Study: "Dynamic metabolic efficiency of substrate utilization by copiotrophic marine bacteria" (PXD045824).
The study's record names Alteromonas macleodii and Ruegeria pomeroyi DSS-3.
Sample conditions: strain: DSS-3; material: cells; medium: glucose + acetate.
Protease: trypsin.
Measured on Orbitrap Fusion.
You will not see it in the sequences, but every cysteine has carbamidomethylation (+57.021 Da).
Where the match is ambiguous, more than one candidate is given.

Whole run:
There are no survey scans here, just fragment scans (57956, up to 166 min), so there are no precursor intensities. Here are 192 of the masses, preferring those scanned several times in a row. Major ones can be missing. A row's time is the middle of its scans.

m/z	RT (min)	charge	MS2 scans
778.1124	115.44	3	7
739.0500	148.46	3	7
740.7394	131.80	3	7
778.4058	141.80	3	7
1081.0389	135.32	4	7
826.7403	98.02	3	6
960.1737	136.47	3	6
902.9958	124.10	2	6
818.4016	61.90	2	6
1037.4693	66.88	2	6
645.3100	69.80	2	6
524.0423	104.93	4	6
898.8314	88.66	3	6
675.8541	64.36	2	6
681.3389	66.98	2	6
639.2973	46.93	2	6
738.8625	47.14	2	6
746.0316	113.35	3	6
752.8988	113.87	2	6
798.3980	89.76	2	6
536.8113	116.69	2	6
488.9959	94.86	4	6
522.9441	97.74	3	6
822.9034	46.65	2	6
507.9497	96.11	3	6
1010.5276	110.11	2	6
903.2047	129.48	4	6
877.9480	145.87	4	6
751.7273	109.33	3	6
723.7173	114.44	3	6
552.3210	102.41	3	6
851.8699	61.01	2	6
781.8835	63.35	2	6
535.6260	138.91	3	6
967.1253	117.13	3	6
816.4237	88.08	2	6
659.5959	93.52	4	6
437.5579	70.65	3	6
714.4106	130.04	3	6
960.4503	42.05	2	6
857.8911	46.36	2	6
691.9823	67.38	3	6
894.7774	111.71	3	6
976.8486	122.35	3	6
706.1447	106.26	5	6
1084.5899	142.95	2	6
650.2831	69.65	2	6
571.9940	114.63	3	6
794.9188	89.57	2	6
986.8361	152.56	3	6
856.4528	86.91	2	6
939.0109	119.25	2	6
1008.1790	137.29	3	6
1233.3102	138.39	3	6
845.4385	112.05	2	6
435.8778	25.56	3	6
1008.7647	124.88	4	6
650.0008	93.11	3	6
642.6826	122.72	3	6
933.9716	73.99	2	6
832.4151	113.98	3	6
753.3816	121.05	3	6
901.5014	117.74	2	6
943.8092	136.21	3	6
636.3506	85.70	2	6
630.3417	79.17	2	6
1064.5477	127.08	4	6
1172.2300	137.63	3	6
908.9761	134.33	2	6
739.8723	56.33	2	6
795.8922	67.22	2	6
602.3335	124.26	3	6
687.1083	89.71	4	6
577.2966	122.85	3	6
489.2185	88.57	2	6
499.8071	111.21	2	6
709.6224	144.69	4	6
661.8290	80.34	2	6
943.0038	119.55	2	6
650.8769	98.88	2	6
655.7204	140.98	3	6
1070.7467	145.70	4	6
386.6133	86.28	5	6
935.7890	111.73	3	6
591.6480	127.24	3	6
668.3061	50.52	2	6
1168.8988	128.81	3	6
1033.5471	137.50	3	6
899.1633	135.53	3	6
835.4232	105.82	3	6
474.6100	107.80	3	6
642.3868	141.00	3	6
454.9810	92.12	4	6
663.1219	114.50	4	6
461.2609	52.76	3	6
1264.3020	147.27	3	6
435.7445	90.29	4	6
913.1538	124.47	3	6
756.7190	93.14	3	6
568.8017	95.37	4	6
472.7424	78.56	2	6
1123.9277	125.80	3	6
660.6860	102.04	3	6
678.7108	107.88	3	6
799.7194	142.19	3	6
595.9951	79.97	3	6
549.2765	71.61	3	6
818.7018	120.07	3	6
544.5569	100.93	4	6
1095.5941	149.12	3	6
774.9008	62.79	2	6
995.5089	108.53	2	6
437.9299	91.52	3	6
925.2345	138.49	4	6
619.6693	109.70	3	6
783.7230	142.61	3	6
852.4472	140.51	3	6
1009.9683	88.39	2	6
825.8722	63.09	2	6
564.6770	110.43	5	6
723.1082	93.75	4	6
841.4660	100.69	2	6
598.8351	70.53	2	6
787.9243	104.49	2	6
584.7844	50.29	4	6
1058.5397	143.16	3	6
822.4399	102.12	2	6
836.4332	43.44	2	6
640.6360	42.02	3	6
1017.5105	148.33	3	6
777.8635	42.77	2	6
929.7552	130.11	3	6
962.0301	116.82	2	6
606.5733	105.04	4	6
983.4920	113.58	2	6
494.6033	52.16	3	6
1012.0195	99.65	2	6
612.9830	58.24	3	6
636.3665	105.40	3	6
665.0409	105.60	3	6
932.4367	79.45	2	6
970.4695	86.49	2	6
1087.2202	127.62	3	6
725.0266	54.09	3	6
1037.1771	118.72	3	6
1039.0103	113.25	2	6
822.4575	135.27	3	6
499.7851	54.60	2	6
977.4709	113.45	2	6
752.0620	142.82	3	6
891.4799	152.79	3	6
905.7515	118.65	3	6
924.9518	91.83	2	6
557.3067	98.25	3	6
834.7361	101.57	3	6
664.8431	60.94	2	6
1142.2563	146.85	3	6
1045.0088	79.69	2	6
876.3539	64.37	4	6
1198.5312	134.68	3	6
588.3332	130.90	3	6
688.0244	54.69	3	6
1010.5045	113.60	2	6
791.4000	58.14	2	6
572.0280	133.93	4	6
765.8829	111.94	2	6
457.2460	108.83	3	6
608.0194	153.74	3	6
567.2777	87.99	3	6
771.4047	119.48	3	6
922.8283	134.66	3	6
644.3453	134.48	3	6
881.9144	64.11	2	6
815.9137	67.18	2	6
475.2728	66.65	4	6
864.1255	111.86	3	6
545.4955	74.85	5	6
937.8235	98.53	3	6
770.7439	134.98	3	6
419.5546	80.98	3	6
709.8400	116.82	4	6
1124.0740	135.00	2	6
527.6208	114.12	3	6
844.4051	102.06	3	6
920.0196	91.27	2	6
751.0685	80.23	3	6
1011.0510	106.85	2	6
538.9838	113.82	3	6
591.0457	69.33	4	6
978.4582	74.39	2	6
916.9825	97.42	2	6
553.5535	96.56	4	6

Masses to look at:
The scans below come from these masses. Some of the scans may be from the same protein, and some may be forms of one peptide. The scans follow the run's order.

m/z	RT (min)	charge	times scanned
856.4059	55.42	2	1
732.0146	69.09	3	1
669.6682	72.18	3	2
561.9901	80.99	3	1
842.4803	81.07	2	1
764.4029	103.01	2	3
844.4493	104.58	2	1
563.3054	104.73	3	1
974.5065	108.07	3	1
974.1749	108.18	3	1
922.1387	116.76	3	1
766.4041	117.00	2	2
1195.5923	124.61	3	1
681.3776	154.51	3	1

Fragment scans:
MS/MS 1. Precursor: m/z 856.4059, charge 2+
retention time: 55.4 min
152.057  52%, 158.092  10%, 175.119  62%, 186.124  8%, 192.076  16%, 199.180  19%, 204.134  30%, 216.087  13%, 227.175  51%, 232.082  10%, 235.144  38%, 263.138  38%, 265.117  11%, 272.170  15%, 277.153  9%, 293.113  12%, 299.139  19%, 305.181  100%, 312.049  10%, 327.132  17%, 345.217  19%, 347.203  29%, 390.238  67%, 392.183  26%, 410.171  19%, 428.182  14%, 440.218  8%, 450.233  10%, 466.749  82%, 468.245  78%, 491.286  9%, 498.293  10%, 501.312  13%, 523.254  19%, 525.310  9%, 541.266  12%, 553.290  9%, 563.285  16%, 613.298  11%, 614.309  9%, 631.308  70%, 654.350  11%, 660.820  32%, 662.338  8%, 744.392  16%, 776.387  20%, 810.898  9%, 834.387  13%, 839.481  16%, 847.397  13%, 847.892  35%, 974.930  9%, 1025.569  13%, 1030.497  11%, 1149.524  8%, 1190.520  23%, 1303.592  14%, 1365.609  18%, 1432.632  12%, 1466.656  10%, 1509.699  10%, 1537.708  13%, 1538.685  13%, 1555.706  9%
Matches:
#1 VYELCDRNVSETAR 0.99
Source protein: Photosynthetic apparatus regulatory protein RegA (regA, A0A5C6)
Peak assignments:
  158.092 y1-NH3
  175.119 y1
  235.144 a2
  263.138 b2
  347.203 y3
  392.183 b3
  466.749 y8^2+
  563.285 y5
  660.820 y11^2+
  662.338 y6
  776.387 y7
  847.397 prec-H2O^2+
  847.892 prec-NH3^2+
  1030.497 y9-NH3
  1149.524 b9
  1190.520 y10-NH3
  1303.592 y11-NH3
  1365.609 b11
  1432.632 y12-NH3
  1466.656 b12
  1509.699 a13
  1537.708 b13

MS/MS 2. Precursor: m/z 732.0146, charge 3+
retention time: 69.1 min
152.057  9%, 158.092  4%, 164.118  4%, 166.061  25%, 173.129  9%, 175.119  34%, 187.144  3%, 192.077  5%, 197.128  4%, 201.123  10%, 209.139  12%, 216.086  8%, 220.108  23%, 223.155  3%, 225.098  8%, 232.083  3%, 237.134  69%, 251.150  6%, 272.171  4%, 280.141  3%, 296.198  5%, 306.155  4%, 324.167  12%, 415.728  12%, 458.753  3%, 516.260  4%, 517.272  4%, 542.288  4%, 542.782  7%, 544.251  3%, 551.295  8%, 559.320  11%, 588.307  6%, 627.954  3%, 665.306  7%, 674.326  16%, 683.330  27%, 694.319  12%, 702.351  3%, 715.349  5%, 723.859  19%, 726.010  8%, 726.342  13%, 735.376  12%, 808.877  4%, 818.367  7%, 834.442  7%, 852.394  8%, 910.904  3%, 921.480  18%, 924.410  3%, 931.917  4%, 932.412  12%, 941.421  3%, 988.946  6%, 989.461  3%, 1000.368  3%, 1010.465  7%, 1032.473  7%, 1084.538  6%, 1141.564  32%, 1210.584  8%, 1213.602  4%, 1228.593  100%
Matches:
#1 LSLCSSCLGDRDRDLAAER 0.90
Source protein: Metal-binding protein (SPO2878, Q5LPH0)
Peak assignments:
  158.092 y1-NH3
  173.129 a2
  175.119 y1
  201.123 b2
  296.198 b3-H2O
  415.728 y7^2+
  542.782 y9-NH3^2+
  551.295 y9^2+
  559.320 y5
  665.306 y17^3+
  694.319 y18^3+
  726.010 prec-H2O^3+
  726.342 prec-NH3^3+
  808.877 y14-NH3^2+
  818.367 b14^2+
  852.394 y15-NH3^2+
  931.917 y16-H2O^2+
  932.412 y16-NH3^2+
  988.946 y17-NH3^2+
  1010.465 b18^2+
  1032.473 y18-NH3^2+

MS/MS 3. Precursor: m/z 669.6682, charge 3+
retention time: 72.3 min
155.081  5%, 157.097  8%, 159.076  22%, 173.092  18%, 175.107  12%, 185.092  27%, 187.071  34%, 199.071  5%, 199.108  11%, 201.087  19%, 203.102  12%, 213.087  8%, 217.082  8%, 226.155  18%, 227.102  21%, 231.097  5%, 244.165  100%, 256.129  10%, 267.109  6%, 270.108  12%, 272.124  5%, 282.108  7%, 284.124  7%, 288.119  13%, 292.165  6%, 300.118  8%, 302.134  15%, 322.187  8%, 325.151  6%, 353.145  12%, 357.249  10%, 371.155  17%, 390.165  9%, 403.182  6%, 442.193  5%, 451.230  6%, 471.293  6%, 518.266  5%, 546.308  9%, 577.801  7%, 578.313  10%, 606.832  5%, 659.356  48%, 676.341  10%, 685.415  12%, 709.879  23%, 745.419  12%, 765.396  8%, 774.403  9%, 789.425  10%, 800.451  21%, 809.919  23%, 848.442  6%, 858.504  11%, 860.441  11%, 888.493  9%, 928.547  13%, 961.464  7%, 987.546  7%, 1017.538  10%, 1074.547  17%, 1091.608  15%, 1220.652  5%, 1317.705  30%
Matches: unidentified

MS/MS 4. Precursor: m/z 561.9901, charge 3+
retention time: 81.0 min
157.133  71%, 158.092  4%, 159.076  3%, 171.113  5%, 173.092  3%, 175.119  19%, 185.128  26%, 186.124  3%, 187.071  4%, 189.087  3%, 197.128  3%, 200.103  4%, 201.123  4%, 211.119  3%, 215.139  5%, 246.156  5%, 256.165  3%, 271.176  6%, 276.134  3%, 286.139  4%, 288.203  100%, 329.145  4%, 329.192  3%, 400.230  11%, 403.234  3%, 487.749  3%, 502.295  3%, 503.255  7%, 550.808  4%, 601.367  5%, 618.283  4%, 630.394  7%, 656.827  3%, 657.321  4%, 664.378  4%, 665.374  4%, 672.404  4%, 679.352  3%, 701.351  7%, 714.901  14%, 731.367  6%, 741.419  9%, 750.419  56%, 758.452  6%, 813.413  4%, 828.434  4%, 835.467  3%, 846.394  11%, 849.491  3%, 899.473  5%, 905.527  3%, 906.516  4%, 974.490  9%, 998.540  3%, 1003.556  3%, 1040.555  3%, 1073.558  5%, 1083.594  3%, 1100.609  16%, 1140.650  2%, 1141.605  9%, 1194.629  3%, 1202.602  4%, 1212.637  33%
Matches:
#1 AIATARPPAYAVVDLR 0.99
Source protein: Photosynthetic apparatus regulatory protein RegA (regA, A0A5C6)
Peak assignments:
  157.133 a2
  158.092 y1-NH3
  171.113 int. AV
  173.092 int. AT
  175.119 y1
  185.128 b2
  256.165 b3
  271.176 y2-NH3
  288.203 y2
  329.192 int. TAR
  400.230 int. ATAR
  403.234 y3
  502.295 y4
  550.808 y10^2+
  601.367 y5
  664.378 y12^2+
  672.404 y6
  714.901 y13^2+
  741.419 y14-H2O^2+
  750.419 y14^2+
  835.467 y7
  849.491 b9
  1003.556 y9
  1083.594 b11
  1100.609 y10
Likely interfering peptide: ADVAQEVKDLDQEAR (3+), giving b2 187.071, y2 246.156, b3 286.139, y4 503.255, y5 618.283, y6 731.367, y7 846.394, y8 974.490, y9 1073.558, y10 1202.602

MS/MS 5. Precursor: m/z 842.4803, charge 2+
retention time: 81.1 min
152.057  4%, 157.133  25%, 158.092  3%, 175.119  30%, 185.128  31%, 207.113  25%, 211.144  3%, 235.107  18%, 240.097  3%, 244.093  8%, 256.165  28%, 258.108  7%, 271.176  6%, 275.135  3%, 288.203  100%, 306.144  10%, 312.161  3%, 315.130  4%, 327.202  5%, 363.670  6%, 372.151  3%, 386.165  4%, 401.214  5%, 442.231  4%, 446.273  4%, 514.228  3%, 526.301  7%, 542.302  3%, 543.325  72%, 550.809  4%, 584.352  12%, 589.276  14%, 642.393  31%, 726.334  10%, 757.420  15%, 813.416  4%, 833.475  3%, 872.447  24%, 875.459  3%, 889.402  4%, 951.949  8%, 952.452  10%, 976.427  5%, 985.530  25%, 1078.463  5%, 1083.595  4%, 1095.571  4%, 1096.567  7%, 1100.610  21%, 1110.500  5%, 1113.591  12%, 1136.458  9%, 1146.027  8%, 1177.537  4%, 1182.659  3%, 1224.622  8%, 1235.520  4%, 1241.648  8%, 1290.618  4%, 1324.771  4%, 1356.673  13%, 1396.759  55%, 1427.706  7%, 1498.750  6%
The same neutral mass as scan 4, in a different charge state and at about the same time. Recurring here: that scan's b2, b3, b11, y1, y2, y10 and y10^2+.
Matches:
#1 AIATARPPAYAVVDLR 0.90
Source protein: Photosynthetic apparatus regulatory protein RegA (regA, A0A5C6)
Peak assignments:
  157.133 a2
  158.092 y1-NH3
  175.119 y1
  185.128 b2
  207.113 int. AY-CO
  235.107 int. AY
  256.165 b3
  271.176 y2-NH3
  288.203 y2
  306.144 int. AYA
  542.302 b11^2+
  550.809 y10^2+
  584.352 b6
  833.475 prec-H2O^2+
  1083.595 b11
  1100.610 y10
  1182.659 b12
  1396.759 b14

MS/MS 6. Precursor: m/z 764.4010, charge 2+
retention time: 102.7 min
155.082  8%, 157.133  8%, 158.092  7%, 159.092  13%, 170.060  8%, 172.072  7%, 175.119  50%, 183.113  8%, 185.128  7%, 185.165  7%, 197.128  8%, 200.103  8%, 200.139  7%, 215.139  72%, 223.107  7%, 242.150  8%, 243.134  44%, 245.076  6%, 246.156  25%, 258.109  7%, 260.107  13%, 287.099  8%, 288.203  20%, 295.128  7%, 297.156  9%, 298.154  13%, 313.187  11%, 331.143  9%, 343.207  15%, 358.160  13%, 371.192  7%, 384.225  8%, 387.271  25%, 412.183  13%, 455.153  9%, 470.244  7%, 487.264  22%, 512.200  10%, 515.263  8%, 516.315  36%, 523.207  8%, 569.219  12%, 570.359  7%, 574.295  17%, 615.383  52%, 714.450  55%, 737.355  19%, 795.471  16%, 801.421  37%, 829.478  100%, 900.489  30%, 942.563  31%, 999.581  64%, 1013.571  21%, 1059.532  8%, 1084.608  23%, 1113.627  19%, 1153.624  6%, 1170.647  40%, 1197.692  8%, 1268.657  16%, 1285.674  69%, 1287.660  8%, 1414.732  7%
Matches:
#1 LEDGNGLDVVEVLR 0.99
Source protein: Photosynthetic apparatus regulatory protein RegA (regA, A0A5C6)
Peak assignments:
  158.092 y1-NH3
  172.072 int. GN
  175.119 y1
  215.139 a2
  243.134 b2
  245.076 int. ED
  287.099 int. DGN
  288.203 y2
  358.160 b3
  387.271 y3
  512.200 b5-NH3
  516.315 y4
  569.219 b6-NH3
  615.383 y5
  714.450 y6
  829.478 y7
  942.563 y8
  999.581 y9
  1113.627 y10
  1153.624 y11-NH3
  1170.647 y11
  1268.657 y12-NH3
  1285.674 y12

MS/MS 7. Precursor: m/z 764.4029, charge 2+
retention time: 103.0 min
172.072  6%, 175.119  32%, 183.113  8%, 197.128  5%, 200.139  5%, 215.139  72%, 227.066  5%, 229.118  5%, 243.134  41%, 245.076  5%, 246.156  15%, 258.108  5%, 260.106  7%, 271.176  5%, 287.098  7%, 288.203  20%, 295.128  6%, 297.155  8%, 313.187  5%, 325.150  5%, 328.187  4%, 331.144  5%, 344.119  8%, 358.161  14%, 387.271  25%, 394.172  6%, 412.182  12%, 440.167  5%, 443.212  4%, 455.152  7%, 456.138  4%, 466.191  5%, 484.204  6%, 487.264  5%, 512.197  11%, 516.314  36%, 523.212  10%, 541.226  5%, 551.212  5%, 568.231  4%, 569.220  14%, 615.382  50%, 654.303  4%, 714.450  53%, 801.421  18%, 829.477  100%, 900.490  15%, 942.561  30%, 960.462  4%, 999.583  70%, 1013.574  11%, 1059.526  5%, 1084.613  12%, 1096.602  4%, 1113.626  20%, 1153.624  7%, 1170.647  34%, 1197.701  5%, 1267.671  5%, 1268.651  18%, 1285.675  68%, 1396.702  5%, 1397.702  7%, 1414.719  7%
The same precursor as scan 6 and at about the same time. Recurring here: that scan's y5, y6, y7, y8, y9, y10, y11 and y12.
Matches:
#1 LEDGNGLDVVEVLR 0.99
Source protein: Photosynthetic apparatus regulatory protein RegA (regA, A0A5C6)
Peak assignments:
  172.072 int. GN
  175.119 y1
  215.139 a2
  227.066 int. ED-H2O
  229.118 int. LD
  243.134 b2
  245.076 int. ED
  271.176 y2-NH3
  287.098 int. DGN
  288.203 y2
  328.187 int. LDV
  344.119 int. DGNG
  358.161 b3
  387.271 y3
  443.212 int. DVVE
  512.197 b5-NH3
  516.314 y4
  568.231 b6-H2O
  569.220 b6-NH3
  615.382 y5
  714.450 y6
  829.477 y7
  942.561 y8
  999.583 y9
  1096.602 y10-NH3
  1113.626 y10
  1153.624 y11-NH3
  1170.647 y11
  1267.671 y12-H2O
  1268.651 y12-NH3
  1285.675 y12
  1396.702 y13-H2O
  1397.702 y13-NH3
  1414.719 y13

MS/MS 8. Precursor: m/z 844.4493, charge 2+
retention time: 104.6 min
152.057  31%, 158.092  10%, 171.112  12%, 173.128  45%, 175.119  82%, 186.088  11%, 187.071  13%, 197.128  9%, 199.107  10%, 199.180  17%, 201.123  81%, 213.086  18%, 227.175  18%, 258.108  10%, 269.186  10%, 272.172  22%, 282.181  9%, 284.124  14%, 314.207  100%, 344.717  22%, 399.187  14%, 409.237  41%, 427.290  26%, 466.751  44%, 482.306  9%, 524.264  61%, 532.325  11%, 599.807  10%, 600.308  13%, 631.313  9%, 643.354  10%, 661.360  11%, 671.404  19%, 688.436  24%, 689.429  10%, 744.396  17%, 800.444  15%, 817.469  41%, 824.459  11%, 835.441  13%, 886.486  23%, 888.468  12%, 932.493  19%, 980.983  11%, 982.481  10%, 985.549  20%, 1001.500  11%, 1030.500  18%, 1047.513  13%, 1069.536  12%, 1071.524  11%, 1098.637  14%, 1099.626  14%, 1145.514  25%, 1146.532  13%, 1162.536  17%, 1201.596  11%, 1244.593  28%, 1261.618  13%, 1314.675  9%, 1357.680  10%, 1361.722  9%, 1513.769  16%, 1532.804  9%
Matches:
#1 SLLLVDDDEPFLRR 0.90
Source protein: Photosynthetic apparatus regulatory protein RegA (regA, A0A5C6)
Peak assignments:
  158.092 y1-NH3
  173.128 a2
  175.119 y1
  199.180 int. LL-CO
  201.123 b2
  227.175 int. LL
  314.207 b3
  427.290 b4
  466.751 y7^2+
  524.264 y8^2+
  631.313 y10^2+
  671.404 y5-NH3
  744.396 y12^2+
  800.444 y6-NH3
  817.469 y6
  835.441 prec-H2O^2+
  932.493 y7
  982.481 b9-H2O
  1030.500 y8-NH3
  1047.513 y8
  1145.514 y9-NH3
  1162.536 y9
  1244.593 b11
  1261.618 y10
  1357.680 b12

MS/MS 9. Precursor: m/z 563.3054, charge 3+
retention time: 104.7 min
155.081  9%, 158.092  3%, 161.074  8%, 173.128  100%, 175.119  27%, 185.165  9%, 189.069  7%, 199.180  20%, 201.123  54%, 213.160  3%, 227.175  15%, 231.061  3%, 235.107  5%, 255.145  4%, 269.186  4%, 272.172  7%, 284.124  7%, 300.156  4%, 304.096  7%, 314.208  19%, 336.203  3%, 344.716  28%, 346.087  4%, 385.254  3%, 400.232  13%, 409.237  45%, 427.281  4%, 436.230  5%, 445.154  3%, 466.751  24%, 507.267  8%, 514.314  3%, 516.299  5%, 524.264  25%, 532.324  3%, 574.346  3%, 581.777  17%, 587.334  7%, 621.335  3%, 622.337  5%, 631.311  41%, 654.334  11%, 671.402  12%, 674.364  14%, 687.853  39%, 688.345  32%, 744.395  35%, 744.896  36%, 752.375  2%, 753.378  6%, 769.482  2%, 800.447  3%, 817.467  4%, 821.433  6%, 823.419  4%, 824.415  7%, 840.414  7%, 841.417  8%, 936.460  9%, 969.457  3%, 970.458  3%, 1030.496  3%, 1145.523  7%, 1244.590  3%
The same neutral mass as scan 8, in a different charge state and at about the same time. Shared peaks include that scan's b2, b3, y1, y6, y7^2+, y8^2+, y10^2+ and y12^2+.
Matches:
#1 SLLLVDDDEPFLRR 0.99
Source protein: Photosynthetic apparatus regulatory protein RegA (regA, A0A5C6)
Peak assignments:
  158.092 y1-NH3
  173.128 a2
  175.119 y1
  185.165 int. LV-CO
  199.180 int. LL-CO
  201.123 b2
  213.160 int. LV
  227.175 int. LL
  231.061 int. DD
  314.208 b3
  336.203 y5-NH3^2+
  344.716 y5^2+
  346.087 int. DDD
  400.232 y6-H2O^2+
  409.237 y6^2+
  427.281 y3-NH3
  445.154 int. VDDD
  466.751 y7^2+
  514.314 int. PFLR
  524.264 y8^2+
  574.346 y4-NH3
  581.777 y9^2+
  631.311 y10^2+
  671.402 y5-NH3
  687.853 y11^2+
  744.395 y12^2+
  744.896 y12^2+ M+1
  800.447 y6-NH3
  817.467 y6
  1030.496 y8-NH3
  1145.523 y9-NH3
Likely interfering peptide: GMDFSAMLPR (2+), giving b2 189.069, y2 272.172, b3 304.096, y3 385.254, y4 516.299, y5 587.334, y6 674.364, y7 821.433, y8 936.460

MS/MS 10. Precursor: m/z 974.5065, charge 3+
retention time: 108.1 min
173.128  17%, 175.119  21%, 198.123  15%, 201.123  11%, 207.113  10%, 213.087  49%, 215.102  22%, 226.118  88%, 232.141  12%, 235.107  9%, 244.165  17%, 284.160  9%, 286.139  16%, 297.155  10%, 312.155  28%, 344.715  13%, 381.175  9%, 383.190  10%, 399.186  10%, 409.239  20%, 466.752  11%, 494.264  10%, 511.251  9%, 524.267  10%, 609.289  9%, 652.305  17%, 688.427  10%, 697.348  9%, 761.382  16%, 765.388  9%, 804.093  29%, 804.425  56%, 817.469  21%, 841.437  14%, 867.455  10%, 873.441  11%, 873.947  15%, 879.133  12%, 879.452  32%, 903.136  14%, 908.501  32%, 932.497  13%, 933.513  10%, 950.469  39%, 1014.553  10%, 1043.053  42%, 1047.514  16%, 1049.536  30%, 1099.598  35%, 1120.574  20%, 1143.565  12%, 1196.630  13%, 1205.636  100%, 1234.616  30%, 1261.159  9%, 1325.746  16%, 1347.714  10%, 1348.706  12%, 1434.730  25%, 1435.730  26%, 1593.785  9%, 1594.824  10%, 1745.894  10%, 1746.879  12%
Matches:
#1 VDAPQPDIGPDKSLLLVDDDEPFLRR via the M+1 peak 0.99
Source protein: Photosynthetic apparatus regulatory protein RegA (regA, A0A5C6)
Peak assignments:
  175.119 y1
  215.102 b2
  286.139 b3
  297.155 int. APQ
  344.715 y5^2+
  383.190 b4
  409.239 y6^2+
  466.752 y7^2+
  511.251 b5
  524.267 y8^2+
  652.305 b13-NH3^2+
  688.427 y5
  765.388 b15-NH3^2+
  817.469 y6
  879.133 y23^3+
  908.501 y15^2+
  932.497 y7
  1014.553 y17^2+
  1043.053 y18^2+
  1047.514 y8
  1099.598 y19^2+
  1196.630 y21-H2O^2+
  1205.636 y21^2+
  1261.159 y22-NH3^2+

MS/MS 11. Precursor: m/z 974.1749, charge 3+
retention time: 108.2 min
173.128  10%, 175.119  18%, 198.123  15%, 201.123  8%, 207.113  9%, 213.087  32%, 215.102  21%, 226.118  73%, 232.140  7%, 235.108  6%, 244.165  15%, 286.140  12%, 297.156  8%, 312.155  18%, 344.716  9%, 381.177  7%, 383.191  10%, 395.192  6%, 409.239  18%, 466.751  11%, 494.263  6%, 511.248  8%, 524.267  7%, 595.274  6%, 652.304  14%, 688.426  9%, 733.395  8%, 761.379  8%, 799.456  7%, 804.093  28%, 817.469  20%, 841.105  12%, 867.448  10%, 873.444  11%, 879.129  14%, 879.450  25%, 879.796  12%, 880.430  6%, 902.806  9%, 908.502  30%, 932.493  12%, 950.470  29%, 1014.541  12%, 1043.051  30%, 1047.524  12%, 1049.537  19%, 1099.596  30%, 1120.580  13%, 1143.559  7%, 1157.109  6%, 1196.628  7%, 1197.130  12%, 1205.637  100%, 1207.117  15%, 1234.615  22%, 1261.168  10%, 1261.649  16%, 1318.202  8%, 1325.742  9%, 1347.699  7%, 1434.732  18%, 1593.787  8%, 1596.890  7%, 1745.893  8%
Relative to scan 9, this peptide measures about 1232.61 Da heavier. The peaks in common include that scan's y1, y5^2+, y6, y6^2+, y7^2+ and y8^2+.
Matches:
#1 VDAPQPDIGPDKSLLLVDDDEPFLRR 0.99
Source protein: Photosynthetic apparatus regulatory protein RegA (regA, A0A5C6)
Peak assignments:
  175.119 y1
  198.123 int. PQ-CO
  213.087 int. PD
  215.102 b2
  226.118 int. PQ
  286.140 b3
  297.156 int. APQ
  344.716 y5^2+
  383.191 b4
  409.239 y6^2+
  466.751 y7^2+
  511.248 b5
  524.267 y8^2+
  595.274 int. PDIGPD
  688.426 y5
  799.456 y6-H2O
  817.469 y6
  879.129 y23^3+
  902.806 y24^3+
  908.502 y15^2+
  932.493 y7
  1014.541 y17^2+
  1043.051 y18^2+
  1047.524 y8
  1099.596 y19^2+
  1157.109 y20^2+
  1196.628 y21-H2O^2+
  1197.130 y21-NH3^2+
  1205.637 y21^2+
  1318.202 y23^2+
Likely interfering peptide: TVPDVSLNAVANLGYAEGR (2+), giving b2 201.123, y2 232.140, y6 652.304, y9 950.470, y10 1049.537, y11 1120.580, y12 1234.615, y13 1347.699, y14 1434.732, y17 1745.893

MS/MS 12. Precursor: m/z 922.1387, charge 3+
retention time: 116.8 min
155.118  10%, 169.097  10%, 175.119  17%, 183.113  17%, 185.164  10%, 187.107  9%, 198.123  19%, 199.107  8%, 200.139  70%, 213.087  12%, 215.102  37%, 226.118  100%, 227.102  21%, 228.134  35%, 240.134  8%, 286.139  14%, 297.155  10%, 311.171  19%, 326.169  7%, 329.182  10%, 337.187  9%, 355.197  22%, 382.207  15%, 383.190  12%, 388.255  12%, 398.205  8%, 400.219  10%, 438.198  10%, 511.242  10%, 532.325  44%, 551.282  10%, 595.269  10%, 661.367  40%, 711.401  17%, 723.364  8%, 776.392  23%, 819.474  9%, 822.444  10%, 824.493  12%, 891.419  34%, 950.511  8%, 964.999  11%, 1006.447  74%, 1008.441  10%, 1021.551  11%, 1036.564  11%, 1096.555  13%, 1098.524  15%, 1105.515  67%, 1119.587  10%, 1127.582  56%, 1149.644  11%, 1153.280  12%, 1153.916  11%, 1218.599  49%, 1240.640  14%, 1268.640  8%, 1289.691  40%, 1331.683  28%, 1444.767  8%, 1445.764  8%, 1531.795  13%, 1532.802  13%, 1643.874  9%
Against scan 11, the neutral mass is about 156.11 Da lighter. Shared peaks include that scan's b2, b3, b4 and y1. Moved by the same mass, divided by the ion's charge: scan 11's y5 to 532.325 (y4 here), y6 to 661.367 (y5 here), y7 to 776.392 (y6 here), y8 to 891.419 (y7 here), y18^2+ to 964.999 (y17^2+ here).
Matches:
#1 VDAPQPDIGPDKSLLLVDDDEPFLR 0.99
Source protein: Photosynthetic apparatus regulatory protein RegA (regA, A0A5C6)
Peak assignments:
  169.097 int. AP
  175.119 y1
  187.107 a2
  198.123 int. PQ-CO
  199.107 int. EP-CO
  213.087 int. PD
  215.102 b2
  226.118 int. PQ
  227.102 int. EP
  286.139 b3
  297.155 int. APQ
  326.169 int. PDI
  355.197 a4
  383.190 b4
  398.205 int. GPDK
  438.198 int. PQPD
  532.325 y4
  551.282 int. PQPDI
  595.269 int. PDIGPD
  661.367 y5
  776.392 y6
  891.419 y7
  964.999 y17^2+
  1006.447 y8
  1021.551 y18^2+
  1105.515 b11
  1127.582 y20^2+
  1218.599 y10
  1331.683 y11
  1444.767 y12
  1445.764 y12 M+1
  1531.795 y13
  1532.802 y13 M+1
Likely interfering peptide: NLTAVGARPLATTDNLNFGNPEKPEIMGQFVGAIK (4+), giving b2 228.134, b3 329.182, y4 388.255, b4 400.219, y8 819.474, y9 950.511, y12 1289.691, y15 1643.874

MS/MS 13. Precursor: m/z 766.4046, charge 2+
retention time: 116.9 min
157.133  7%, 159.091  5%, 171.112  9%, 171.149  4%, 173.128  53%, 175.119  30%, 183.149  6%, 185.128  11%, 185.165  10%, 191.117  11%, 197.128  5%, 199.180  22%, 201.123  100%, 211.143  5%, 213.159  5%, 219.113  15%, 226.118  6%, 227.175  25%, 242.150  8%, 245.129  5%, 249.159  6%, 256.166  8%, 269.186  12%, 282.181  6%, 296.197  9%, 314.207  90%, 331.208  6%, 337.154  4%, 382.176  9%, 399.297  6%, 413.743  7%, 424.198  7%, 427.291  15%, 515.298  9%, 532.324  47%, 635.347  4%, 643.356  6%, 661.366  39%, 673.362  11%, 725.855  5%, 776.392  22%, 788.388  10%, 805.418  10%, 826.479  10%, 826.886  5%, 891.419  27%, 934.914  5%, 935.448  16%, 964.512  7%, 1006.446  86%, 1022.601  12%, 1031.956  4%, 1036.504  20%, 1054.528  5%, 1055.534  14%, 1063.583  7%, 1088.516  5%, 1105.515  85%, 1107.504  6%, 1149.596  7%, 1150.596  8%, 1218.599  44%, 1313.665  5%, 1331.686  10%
Against scan 8, the neutral mass is about 156.09 Da lighter. Recurring here: that scan's b2, b3, b4 and y1. Shifted by that mass: that scan's y6 to 661.366 (y5 here), y7 to 776.392 (y6 here), y8 to 891.419 (y7 here), y9 to 1006.446 (y8 here), y10 to 1105.515 (y9 here).
Matches:
#1 SLLLVDDDEPFLR 0.99
Source protein: Photosynthetic apparatus regulatory protein RegA (regA, A0A5C6)
Peak assignments:
  173.128 a2
  175.119 y1
  185.165 int. LV-CO
  199.180 int. LL-CO
  201.123 b2
  213.159 int. LV
  227.175 int. LL
  245.129 int. PF
  296.197 b3-H2O
  314.207 b3
  399.297 a4
  427.291 b4
  515.298 y4-NH3
  532.324 y4
  643.356 y5-H2O
  661.366 y5
  776.392 y6
  891.419 y7
  1006.446 y8
  1105.515 y9
  1218.599 y10
  1313.665 y11-H2O
  1331.686 y11

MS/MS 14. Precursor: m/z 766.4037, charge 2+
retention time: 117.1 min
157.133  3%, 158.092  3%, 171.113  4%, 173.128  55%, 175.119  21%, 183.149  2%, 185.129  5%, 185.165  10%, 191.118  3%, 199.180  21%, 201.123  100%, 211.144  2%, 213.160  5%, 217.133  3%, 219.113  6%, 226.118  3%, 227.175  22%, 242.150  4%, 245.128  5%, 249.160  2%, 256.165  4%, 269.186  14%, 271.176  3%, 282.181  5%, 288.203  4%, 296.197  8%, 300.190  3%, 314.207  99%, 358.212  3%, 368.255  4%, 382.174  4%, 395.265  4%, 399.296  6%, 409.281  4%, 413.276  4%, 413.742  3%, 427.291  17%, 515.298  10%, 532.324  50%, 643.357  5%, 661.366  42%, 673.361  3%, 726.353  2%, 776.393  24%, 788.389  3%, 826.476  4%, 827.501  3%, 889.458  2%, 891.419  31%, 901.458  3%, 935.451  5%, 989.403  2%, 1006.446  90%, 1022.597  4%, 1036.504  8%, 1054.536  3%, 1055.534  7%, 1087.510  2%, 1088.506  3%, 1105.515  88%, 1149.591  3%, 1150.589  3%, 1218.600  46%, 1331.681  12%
Same precursor as scan 13 and at about the same time. The peaks in common include scan 13's y4, y5, y6, y7, y8, y9, y10 and y11.
Matches:
#1 SLLLVDDDEPFLR 0.99
Source protein: Photosynthetic apparatus regulatory protein RegA (regA, A0A5C6)
Peak assignments:
  158.092 y1-NH3
  173.128 a2
  175.119 y1
  185.165 int. LV-CO
  199.180 int. LL-CO
  201.123 b2
  213.160 int. LV
  217.133 int. PF-CO
  227.175 int. LL
  245.128 int. PF
  271.176 y2-NH3
  288.203 y2
  296.197 b3-H2O
  314.207 b3
  358.212 int. PFL
  399.296 a4
  409.281 b4-H2O
  427.291 b4
  515.298 y4-NH3
  532.324 y4
  643.357 y5-H2O
  661.366 y5
  776.393 y6
  891.419 y7
  1006.446 y8
  1087.510 y9-H2O
  1088.506 y9-H2O M+1
  1105.515 y9
  1218.600 y10
  1331.681 y11

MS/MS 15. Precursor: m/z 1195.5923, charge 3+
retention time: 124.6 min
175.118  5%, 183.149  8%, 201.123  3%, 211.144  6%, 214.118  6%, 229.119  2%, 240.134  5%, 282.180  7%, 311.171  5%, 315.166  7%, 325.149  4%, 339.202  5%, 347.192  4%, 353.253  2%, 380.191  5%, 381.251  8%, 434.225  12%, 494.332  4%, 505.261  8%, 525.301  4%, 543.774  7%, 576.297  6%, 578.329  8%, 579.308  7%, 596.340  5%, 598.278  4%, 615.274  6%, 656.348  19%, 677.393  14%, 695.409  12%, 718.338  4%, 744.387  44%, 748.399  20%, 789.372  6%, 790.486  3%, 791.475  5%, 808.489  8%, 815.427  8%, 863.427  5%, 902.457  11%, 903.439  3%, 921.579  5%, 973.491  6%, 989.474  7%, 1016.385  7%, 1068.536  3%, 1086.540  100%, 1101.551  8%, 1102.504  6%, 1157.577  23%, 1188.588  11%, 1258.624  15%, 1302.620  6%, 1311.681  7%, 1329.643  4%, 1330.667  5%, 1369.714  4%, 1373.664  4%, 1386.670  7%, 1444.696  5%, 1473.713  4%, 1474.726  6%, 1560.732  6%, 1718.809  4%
Matches: no reliable match
Part of the spectrum fits: VNTPIAVLLDEGESAGDIASASSGATAPSSAPAAASAEK (3+), giving b2 214.118, b3 315.166, y3 347.192, y4 434.225, y5 505.261, b5 525.301, y6 576.297, b6 596.340, b7 695.409, y8 744.387, b8 808.489, y9 815.427, y10 902.457, b9 921.579, y12 1086.540, y13 1157.577, y14 1258.624, y17 1473.713, y20 1718.809

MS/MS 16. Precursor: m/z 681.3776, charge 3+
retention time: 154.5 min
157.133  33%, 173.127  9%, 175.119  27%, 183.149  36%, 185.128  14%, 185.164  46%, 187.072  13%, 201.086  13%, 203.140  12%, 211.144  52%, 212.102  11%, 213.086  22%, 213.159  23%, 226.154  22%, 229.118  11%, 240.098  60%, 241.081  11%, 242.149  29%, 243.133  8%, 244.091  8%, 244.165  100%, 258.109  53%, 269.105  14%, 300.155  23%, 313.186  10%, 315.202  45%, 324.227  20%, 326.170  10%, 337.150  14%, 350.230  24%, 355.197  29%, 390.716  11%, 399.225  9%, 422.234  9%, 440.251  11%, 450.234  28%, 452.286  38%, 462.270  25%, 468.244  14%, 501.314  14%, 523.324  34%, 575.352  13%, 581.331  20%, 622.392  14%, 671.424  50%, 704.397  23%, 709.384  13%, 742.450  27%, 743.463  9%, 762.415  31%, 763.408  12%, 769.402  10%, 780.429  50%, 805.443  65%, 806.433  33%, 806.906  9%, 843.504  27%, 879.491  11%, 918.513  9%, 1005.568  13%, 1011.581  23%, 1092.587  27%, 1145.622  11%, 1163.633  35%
Matches:
#1 EQPLLQAVASSLTELFAPK 0.99
Source protein: Pyrroloquinoline-quinone synthase (pqqC, Q5LTB2)
Peak assignments:
  183.149 int. PL-CO
  211.144 int. PL
  226.154 y2-H2O
  240.098 b2-H2O
  241.081 b2-NH3
  242.149 int. LQ
  243.133 int. EL
  244.165 y2
  258.109 b2
  313.186 int. LQA
  315.202 y3
  324.227 int. PLL
  337.150 b3-H2O
  440.251 a4
  450.234 b4-H2O
  452.286 int. QPLL
  462.270 y4
  468.244 b4
  523.324 int. PLLQA
  575.352 y5
  581.331 b5
  622.392 int. PLLQAV
  704.397 y6
  709.384 b6
  762.415 b7-H2O
  763.408 b7-NH3
  780.429 b7
  805.443 y7
  879.491 b8
  918.513 y8
  1005.568 y9
  1092.587 y10
  1145.622 y11-H2O
  1163.633 y11
Likely interfering peptide: VLADLEGANADQTAGINIVR (3+), giving y1 175.119, b2 213.159, b4 399.225, y4 501.314, b8 769.402, y8 843.504

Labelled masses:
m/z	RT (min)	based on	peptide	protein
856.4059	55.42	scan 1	VYELCDRNVSETAR	regA
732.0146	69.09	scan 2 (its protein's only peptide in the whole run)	LSLCSSCLGDRDRDLAAER	Metal-binding protein (Q5LPH0) (rests on one peptide)
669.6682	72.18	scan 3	unknown	-
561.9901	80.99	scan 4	AIATARPPAYAVVDLR	regA
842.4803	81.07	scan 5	AIATARPPAYAVVDLR	regA
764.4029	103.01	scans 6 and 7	LEDGNGLDVVEVLR	regA
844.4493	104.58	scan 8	SLLLVDDDEPFLRR	regA
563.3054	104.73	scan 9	SLLLVDDDEPFLRR	regA
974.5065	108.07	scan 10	VDAPQPDIGPDKSLLLVDDDEPFLRR via the M+1 peak	regA
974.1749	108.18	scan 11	VDAPQPDIGPDKSLLLVDDDEPFLRR	regA
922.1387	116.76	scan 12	VDAPQPDIGPDKSLLLVDDDEPFLR	regA
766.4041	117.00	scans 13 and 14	SLLLVDDDEPFLR	regA
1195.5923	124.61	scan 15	unknown	-
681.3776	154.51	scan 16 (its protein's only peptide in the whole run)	EQPLLQAVASSLTELFAPK	pqqC (rests on one peptide)

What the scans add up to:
- Scans 1, 4, 5, 6, 7, 8, 9, 10, 11, 12, 13 and 14: 7 peptides of Photosynthetic apparatus regulatory protein RegA (regA, A0A5C6). These scans cover residues 2-27, 50-79 and 152-165 of its 184 residues.